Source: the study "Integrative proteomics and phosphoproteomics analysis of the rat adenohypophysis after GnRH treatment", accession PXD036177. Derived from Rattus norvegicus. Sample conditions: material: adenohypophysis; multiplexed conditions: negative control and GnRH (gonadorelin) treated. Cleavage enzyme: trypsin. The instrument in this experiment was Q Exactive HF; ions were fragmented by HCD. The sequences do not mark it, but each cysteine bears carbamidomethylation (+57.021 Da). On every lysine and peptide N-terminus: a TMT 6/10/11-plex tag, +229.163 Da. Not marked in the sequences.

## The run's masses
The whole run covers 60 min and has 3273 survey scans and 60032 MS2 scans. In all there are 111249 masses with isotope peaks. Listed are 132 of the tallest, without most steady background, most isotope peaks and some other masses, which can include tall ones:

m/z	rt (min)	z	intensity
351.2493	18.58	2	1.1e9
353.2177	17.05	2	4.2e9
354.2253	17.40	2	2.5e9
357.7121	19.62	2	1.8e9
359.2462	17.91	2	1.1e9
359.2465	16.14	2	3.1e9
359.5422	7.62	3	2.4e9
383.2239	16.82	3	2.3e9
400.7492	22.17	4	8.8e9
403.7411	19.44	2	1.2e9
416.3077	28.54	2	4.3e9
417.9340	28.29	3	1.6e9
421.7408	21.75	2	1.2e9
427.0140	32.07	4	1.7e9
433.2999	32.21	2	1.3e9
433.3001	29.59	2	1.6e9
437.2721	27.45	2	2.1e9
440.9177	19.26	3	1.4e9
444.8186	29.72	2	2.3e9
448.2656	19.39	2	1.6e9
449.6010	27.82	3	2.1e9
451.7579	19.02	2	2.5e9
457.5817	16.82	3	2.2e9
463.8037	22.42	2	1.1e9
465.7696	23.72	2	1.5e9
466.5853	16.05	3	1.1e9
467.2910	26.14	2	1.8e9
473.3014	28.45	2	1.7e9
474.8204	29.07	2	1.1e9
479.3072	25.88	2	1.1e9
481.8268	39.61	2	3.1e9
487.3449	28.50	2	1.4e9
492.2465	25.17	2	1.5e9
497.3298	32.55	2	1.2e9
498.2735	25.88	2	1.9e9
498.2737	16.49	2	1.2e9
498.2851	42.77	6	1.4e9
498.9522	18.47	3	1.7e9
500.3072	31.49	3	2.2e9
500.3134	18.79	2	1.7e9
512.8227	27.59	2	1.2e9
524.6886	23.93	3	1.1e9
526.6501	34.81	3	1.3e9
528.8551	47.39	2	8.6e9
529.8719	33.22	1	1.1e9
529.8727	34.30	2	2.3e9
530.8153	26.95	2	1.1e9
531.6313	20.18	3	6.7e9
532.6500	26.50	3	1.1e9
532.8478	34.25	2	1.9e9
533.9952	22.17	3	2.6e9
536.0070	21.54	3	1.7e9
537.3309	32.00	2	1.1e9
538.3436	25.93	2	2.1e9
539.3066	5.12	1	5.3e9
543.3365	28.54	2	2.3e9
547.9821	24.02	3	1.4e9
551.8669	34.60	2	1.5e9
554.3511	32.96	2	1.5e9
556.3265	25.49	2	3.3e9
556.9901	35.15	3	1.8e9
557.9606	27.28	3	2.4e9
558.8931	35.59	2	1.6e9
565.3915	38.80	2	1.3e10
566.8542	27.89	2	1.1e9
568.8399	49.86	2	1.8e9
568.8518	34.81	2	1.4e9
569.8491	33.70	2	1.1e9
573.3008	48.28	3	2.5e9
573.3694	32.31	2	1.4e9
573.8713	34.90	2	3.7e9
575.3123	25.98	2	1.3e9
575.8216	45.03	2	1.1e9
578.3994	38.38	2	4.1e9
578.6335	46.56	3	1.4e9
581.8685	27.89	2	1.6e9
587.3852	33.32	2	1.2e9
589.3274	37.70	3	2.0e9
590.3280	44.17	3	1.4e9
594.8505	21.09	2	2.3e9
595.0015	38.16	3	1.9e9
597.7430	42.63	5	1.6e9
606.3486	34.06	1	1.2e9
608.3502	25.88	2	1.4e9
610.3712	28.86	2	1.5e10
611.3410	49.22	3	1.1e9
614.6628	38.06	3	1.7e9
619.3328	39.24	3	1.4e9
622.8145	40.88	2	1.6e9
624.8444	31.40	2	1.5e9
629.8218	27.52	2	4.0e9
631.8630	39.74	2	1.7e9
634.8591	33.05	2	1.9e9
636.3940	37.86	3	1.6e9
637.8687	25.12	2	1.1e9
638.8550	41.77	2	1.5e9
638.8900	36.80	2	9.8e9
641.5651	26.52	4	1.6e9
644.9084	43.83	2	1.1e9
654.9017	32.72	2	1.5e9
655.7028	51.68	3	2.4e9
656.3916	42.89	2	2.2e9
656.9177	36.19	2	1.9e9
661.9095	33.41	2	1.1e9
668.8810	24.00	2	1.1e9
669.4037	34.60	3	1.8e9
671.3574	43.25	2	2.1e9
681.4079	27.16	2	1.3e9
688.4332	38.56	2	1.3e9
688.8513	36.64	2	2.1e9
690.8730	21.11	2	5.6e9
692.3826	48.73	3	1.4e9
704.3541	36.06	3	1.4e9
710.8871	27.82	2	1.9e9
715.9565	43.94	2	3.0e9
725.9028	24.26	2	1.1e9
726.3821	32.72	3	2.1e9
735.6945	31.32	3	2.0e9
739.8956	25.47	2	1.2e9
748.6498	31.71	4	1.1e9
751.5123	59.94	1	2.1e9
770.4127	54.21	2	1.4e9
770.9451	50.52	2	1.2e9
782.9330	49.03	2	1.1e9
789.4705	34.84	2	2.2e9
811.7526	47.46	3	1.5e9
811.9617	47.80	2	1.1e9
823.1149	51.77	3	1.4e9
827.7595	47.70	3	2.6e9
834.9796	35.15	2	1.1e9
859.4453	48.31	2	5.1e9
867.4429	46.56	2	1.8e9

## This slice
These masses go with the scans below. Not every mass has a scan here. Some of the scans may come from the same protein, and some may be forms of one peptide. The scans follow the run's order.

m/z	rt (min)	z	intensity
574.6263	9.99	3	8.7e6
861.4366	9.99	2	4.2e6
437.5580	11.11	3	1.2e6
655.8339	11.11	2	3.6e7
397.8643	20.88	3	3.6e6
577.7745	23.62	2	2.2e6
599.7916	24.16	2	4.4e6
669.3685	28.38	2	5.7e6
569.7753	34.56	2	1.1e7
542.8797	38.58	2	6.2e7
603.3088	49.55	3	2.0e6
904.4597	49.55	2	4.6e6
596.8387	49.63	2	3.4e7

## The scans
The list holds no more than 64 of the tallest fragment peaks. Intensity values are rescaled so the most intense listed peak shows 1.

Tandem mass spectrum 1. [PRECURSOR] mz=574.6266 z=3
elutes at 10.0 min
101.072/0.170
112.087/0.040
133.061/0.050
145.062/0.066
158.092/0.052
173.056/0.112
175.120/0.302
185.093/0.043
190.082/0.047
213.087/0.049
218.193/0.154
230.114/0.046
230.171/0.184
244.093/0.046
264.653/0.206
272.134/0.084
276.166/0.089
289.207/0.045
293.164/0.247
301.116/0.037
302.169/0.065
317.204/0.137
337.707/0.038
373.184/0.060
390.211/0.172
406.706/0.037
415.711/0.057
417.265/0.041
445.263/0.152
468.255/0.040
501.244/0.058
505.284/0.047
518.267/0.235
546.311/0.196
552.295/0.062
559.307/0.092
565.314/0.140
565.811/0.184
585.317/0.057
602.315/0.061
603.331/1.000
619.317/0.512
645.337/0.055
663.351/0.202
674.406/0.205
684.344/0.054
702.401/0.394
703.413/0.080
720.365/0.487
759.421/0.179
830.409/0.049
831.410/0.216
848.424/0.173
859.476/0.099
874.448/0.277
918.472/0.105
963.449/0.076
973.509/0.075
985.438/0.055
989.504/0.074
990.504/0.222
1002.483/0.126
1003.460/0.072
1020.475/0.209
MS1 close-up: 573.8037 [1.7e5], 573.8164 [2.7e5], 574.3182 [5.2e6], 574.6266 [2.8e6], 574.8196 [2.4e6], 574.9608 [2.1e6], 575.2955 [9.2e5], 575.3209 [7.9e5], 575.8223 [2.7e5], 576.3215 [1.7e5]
What each peak is: 175.120 (y1) | 276.166 (y2) | 390.211 (y3) | 518.267 (y4) | 619.317 (y5) | 720.365 (y6) | 848.424 (y7) | 963.449 (y8) | 1020.475 (y9) | 317.204 (b1) | 445.263 (b2) | 546.311 (b3) | 603.331 (b4) | 702.401 (b5) | 759.421 (b6) | 874.448 (b7) | 158.092 (y1-NH3) | 373.184 (y3-NH3) | 501.244 (y4-NH3) | 830.409 (y7-H2O) | 415.711 (y7-H2O++) | 585.317 (b4-H2O) | 289.207 (a1) | 417.265 (a2) | 674.406 (a5) | 145.062 (internal GD-CO) | 173.056 (internal GD) | 230.114 (internal QT) | 244.093 (internal DQ) | 301.116 (internal GDQ) | 101.072 (Imm-Q) | 112.087 (Imm-R-NH3) | 230.171 (tag ion)
Possible sequences:
1. SQTGVGDQTTQNTR | almost certain

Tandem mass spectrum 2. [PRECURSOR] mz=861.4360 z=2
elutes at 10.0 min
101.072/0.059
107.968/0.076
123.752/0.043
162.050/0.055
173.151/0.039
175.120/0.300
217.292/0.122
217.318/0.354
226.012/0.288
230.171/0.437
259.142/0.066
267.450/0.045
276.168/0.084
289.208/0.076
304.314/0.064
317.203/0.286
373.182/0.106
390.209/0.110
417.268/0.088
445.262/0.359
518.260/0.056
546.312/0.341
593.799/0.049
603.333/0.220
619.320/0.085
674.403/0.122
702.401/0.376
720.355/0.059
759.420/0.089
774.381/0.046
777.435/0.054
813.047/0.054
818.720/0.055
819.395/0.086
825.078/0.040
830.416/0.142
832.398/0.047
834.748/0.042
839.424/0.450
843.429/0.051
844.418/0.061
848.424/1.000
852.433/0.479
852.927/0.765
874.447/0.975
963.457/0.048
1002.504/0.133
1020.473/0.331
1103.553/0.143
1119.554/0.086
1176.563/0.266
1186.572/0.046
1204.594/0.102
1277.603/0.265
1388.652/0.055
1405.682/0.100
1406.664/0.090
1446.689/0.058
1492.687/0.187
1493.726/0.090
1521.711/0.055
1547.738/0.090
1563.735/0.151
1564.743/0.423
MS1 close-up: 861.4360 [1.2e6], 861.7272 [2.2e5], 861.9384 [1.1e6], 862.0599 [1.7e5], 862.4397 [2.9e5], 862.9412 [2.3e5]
Same neutral mass as scan 1, at another charge and at about the same time. Shared peaks include scan 1's y2, y3, y4, y5, y6, y7, y8 and y9.
What each peak is: 175.120 (y1) | 276.168 (y2) | 390.209 (y3) | 518.260 (y4) | 619.320 (y5) | 720.355 (y6) | 848.424 (y7) | 963.457 (y8) | 1020.473 (y9) | 1119.554 (y10) | 1176.563 (y11) | 1277.603 (y12) | 1405.682 (y13) | 317.203 (b1) | 445.262 (b2) | 546.312 (b3) | 603.333 (b4) | 702.401 (b5) | 759.420 (b6) | 874.447 (b7) | 1002.504 (b8) | 1103.553 (b9) | 1204.594 (b10) | 1446.689 (b12) | 1547.738 (b13) | 259.142 (y2-NH3) | 373.182 (y3-NH3) | 830.416 (y7-H2O) | 1388.652 (y13-NH3) | 1186.572 (b10-H2O) | 289.208 (a1) | 417.268 (a2) | 674.403 (a5) | 852.433 (parent-H2O++) | 852.927 (parent-NH3++) | 101.072 (Imm-Q) | 230.171 (tag ion)
Possible sequences:
1. SQTGVGDQTTQNTR | almost certain

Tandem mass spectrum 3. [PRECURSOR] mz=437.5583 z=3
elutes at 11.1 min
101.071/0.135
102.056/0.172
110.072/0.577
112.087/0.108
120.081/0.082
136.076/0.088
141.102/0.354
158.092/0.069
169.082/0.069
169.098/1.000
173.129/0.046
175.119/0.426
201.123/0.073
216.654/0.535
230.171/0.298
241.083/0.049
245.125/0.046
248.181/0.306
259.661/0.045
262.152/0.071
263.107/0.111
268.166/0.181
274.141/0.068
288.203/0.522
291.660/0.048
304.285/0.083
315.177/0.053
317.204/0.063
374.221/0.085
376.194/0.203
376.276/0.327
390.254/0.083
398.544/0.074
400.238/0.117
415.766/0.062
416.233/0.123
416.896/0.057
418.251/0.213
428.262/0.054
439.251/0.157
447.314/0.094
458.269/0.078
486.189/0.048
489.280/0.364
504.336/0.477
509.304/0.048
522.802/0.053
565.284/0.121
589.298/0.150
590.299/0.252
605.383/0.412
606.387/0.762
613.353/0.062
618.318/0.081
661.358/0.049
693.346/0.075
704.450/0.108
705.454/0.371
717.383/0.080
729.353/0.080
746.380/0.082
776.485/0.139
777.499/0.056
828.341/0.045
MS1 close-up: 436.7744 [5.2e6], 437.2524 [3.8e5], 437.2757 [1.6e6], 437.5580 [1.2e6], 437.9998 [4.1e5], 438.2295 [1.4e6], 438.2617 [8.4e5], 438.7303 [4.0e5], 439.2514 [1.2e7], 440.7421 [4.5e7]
What each peak is: 175.119 (y1) | 262.152 (y2) | 376.194 (y3) | 489.280 (y4) | 618.318 (y5) | 746.380 (y6) | 317.204 (b1) | 418.251 (b2) | 565.284 (b3) | 693.346 (b4) | 158.092 (y1-NH3) | 245.125 (y2-NH3) | 729.353 (y6-NH3) | 400.238 (b2-H2O) | 390.254 (a2) | 101.071 (Imm-Q) | 102.056 (Imm-E) | 112.087 (Imm-R-NH3) | 230.171 (tag ion)
Possible sequences:
1. STM(ox)QELNSR | almost certain

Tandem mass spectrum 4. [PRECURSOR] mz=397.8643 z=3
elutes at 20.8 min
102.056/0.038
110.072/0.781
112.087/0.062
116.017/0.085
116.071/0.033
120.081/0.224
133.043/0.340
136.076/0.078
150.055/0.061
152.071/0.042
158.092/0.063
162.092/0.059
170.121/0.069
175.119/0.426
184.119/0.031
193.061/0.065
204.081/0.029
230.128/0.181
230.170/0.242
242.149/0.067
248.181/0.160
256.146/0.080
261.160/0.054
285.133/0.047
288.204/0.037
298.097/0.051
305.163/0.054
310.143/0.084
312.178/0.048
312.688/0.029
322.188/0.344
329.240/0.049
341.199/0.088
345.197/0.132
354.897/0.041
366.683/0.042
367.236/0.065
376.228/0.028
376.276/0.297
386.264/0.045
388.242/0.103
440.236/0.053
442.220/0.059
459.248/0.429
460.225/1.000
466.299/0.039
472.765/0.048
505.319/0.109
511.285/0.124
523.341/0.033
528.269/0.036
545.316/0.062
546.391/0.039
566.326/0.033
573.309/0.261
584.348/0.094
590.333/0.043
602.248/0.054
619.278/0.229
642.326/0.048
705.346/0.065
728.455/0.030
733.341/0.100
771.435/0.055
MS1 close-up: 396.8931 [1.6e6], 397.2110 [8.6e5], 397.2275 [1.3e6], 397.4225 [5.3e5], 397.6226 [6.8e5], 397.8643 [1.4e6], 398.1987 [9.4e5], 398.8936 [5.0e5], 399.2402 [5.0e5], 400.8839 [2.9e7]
What each peak is: 175.119 (y1) | 322.188 (y2) | 459.248 (y3) | 230.128 (y3++) | 619.278 (y4) | 310.143 (y4++) | 366.683 (y5++) | 345.197 (b1) | 460.225 (b2) | 573.309 (b3) | 733.341 (b4) | 158.092 (y1-NH3) | 305.163 (y2-NH3) | 602.248 (y4-NH3) | 545.316 (a3) | 705.346 (a4) | 285.133 (internal HF) | 298.097 (internal CH) | 110.072 (Imm-H) | 112.087 (Imm-R-NH3) | 120.081 (Imm-F) | 133.043 (Imm-C(cam)) | 230.170 (tag ion)
Possible sequences:
1. DDLCHFR | almost certain

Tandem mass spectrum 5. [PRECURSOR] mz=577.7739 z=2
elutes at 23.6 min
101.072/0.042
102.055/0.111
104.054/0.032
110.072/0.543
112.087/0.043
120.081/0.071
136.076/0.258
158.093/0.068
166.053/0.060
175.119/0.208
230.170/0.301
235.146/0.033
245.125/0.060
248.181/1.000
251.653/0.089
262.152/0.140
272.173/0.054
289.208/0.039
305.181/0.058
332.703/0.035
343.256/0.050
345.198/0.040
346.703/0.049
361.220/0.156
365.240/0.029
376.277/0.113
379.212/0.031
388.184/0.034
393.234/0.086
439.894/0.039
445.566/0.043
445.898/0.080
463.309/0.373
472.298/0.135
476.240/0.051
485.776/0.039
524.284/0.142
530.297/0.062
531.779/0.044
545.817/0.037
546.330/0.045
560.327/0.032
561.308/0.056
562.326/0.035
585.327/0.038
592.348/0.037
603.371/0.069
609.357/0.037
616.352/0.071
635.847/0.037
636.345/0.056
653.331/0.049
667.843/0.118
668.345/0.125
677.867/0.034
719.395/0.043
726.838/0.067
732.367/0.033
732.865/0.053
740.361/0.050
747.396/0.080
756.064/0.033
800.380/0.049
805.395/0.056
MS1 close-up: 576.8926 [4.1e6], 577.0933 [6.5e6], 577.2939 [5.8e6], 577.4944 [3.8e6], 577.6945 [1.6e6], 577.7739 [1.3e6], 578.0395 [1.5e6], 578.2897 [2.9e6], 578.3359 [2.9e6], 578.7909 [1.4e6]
What each peak is: 166.053 (y1) | 343.256 (b1) | 472.298 (b2) | 616.352 (b4) | 747.396 (b5) | 719.395 (a5) | 101.072 (Imm-Q) | 102.055 (Imm-E) | 104.054 (Imm-M) | 230.170 (tag ion)
Possible sequences:
1. LESGMQNM(ox) | about even

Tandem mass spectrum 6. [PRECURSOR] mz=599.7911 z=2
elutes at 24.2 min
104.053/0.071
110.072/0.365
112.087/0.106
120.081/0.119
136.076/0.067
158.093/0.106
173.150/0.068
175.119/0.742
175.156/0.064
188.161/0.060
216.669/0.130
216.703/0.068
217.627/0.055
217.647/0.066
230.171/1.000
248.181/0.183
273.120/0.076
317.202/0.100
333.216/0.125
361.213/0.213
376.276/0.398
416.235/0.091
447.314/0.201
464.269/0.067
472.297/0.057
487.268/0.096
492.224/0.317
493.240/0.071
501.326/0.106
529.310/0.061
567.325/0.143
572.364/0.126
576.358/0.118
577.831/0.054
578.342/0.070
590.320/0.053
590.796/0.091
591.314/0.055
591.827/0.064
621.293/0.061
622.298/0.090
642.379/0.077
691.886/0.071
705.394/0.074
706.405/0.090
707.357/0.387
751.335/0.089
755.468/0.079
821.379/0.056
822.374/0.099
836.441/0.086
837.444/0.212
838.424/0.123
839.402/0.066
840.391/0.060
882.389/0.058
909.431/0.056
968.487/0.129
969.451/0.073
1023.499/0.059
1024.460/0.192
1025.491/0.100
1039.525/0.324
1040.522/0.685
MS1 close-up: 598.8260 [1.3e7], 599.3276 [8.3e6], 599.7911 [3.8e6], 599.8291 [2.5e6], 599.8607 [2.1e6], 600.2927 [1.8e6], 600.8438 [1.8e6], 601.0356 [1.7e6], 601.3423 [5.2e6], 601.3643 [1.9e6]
What each peak is: 175.119 (y1) | 492.224 (y4) | 317.202 (b1) | 464.269 (b2) | 707.357 (b4) | 909.431 (b6) | 1024.460 (b7) | 158.093 (y1-NH3) | 273.120 (y2-NH3) | 821.379 (b5-NH3) | 104.053 (Imm-M) | 112.087 (Imm-R-NH3) | 120.081 (Imm-F) | 230.171 (tag ion)
Possible sequences:
1. SFQDMADR | about even

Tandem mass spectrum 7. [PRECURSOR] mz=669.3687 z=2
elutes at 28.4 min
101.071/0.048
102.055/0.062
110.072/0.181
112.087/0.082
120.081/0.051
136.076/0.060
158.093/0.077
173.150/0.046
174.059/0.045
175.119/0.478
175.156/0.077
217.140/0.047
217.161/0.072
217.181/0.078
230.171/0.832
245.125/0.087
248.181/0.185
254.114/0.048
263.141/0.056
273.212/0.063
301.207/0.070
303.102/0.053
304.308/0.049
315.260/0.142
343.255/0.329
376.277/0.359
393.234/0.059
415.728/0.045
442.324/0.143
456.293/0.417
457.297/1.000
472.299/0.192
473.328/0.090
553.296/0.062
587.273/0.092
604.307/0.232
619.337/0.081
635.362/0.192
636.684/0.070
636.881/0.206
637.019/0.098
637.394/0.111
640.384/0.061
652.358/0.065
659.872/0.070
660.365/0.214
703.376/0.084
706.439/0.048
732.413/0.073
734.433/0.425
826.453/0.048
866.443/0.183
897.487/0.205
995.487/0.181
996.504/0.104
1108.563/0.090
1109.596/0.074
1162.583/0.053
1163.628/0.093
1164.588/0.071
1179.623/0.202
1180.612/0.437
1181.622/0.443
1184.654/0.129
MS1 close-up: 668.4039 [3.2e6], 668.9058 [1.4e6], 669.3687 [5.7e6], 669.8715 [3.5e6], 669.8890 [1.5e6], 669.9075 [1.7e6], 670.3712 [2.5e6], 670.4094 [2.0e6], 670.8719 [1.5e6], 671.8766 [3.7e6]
What each peak is: 175.119 (y1) | 604.307 (y6) | 703.376 (y7) | 866.443 (y8) | 995.487 (y9) | 343.255 (b1) | 472.299 (b2) | 635.362 (b3) | 734.433 (b4) | 1163.628 (b9) | 158.093 (y1-NH3) | 245.125 (y2-NH3) | 587.273 (y6-NH3) | 315.260 (a1) | 706.439 (a4) | 660.365 (parent-H2O++) | 102.055 (Imm-E) | 112.087 (Imm-R-NH3) | 136.076 (Imm-Y) | 230.171 (tag ion)
Possible sequences:
1. LEYVPSSASR | almost certain

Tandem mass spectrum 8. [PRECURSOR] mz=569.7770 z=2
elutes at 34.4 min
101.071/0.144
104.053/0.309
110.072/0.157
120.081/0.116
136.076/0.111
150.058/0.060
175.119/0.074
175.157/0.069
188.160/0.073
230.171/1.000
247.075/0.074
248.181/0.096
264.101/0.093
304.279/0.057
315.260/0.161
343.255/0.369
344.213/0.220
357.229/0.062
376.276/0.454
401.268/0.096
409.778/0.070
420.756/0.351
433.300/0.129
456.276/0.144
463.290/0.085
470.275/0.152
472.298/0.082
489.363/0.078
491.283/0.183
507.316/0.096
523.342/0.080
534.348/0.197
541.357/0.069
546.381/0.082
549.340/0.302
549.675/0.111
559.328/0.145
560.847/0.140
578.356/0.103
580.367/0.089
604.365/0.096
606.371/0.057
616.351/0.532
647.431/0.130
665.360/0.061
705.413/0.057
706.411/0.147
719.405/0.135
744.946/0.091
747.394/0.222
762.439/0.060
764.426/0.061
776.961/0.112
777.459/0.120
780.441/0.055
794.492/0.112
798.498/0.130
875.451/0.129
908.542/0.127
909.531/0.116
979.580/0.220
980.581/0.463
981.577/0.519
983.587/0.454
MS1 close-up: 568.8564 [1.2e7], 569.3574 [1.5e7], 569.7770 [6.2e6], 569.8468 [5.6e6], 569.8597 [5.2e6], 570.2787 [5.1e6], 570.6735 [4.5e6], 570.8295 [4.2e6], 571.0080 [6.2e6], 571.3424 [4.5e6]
What each peak is: 150.058 (y1) | 264.101 (y2) | 343.255 (b1) | 472.298 (b2) | 559.328 (b3) | 616.351 (b4) | 747.394 (b5) | 875.451 (b6) | 247.075 (y2-NH3) | 315.260 (a1) | 101.071 (Imm-Q) | 104.053 (Imm-M) | 230.171 (tag ion)
Possible sequences:
1. LESGMQNM | almost certain

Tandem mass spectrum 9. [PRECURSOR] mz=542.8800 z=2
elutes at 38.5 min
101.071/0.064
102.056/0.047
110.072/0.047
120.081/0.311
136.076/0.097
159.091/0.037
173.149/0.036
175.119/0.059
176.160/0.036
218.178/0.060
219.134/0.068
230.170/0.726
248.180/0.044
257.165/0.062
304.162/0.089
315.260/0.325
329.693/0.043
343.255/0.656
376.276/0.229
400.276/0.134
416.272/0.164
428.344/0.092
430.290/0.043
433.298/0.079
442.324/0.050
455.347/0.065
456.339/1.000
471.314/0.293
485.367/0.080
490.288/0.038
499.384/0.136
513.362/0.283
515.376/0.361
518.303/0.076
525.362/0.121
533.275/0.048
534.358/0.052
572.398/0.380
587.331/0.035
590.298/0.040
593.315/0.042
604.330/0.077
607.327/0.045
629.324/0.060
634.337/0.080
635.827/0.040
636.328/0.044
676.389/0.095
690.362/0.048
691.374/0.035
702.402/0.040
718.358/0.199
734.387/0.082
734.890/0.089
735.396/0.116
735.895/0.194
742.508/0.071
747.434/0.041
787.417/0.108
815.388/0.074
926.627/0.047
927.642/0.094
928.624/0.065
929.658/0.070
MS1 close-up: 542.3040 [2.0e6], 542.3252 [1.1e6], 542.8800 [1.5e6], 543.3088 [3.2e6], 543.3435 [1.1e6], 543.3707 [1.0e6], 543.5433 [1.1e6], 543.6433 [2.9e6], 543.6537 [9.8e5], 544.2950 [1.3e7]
What each peak is: none
Possible sequences: unidentified

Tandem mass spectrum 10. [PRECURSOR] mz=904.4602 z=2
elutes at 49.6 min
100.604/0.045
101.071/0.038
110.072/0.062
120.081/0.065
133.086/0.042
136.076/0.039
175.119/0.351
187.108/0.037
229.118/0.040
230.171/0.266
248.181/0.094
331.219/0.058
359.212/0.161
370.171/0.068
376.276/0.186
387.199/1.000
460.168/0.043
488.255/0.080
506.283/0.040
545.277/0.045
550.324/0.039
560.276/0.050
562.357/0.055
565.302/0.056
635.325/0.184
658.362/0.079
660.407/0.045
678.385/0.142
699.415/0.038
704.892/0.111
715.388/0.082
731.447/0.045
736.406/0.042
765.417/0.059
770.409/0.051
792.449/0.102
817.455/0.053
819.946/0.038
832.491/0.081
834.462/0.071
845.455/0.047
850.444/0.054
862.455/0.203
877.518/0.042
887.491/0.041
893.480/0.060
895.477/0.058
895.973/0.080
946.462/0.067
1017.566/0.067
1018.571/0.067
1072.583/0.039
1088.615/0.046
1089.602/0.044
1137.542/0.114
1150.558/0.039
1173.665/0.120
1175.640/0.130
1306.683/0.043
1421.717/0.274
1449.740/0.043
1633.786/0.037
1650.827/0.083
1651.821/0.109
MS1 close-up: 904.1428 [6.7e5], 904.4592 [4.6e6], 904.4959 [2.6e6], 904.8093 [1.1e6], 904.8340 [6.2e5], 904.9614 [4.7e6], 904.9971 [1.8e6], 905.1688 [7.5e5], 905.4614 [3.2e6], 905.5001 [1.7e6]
What each peak is: 175.119 (y1) | 387.199 (y3) | 946.462 (y8) | 1150.558 (y10) | 359.212 (b1) | 488.255 (b2) | 545.277 (b3) | 658.362 (b4) | 715.388 (b5) | 862.455 (b6) | 1306.683 (b10) | 1421.717 (b11) | 1633.786 (b13) | 370.171 (y3-NH3) | 331.219 (a1) | 834.462 (a6) | 229.118 (internal LD) | 560.276 (internal PSFLD) | 120.081 (Imm-F) | 230.171 (tag ion)
Possible sequences:
1. EEGLGFPSFLDPDR | almost certain

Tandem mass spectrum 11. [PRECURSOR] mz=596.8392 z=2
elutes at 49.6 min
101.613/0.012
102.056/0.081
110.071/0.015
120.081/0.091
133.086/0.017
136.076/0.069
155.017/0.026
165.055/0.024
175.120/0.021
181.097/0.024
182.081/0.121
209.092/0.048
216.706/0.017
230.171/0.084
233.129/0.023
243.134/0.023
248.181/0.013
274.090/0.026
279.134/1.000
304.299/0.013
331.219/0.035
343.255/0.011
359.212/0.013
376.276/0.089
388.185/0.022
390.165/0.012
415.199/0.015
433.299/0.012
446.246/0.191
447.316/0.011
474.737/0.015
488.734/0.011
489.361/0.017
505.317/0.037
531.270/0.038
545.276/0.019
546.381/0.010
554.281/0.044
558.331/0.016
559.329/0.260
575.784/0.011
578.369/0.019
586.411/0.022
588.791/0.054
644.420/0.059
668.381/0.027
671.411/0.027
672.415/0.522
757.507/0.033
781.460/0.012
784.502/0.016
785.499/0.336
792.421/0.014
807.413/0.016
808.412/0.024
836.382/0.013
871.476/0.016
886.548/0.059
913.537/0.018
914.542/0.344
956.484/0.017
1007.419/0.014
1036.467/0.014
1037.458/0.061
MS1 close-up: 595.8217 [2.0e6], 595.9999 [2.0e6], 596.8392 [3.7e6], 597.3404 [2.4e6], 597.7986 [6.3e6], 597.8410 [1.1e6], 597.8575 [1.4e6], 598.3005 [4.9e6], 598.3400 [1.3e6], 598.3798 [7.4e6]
What each peak is: none
Possible sequences: unknown

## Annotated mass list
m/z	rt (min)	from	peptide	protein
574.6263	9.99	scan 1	SQTGVGDQTTQNTR	Exoc4
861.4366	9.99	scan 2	SQTGVGDQTTQNTR	Exoc4
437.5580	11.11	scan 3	STM(ox)QELNSR	KRT9 of Homo sapiens (or a close relative), a contaminant
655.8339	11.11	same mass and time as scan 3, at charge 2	STM(ox)QELNSR	KRT9 of Homo sapiens (or a close relative), a contaminant
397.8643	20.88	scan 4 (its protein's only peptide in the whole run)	DDLCHFR	Rb1cc1 (rests on one peptide)
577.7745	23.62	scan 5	LESGMQNM(ox) (uncertain)	Krt8 (or a close relative), if the peptide is right
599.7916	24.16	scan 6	SFQDMADR (uncertain)	Exoc4, if the peptide is right
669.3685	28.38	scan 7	LEYVPSSASR	Fam83h
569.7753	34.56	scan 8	LESGMQNM	Krt8 (or a close relative)
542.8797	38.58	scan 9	unassigned	-
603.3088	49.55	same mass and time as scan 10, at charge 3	EEGLGFPSFLDPDR	Fam83h
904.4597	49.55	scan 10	EEGLGFPSFLDPDR	Fam83h
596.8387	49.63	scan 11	unassigned	-

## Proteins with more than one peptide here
- Scans 7 and 10: 2 peptides of Family with sequence similarity 83, member H (Fam83h, A0A0G2K8J4). These scans cover residues 554-567 and 726-735 of its 1428 residues.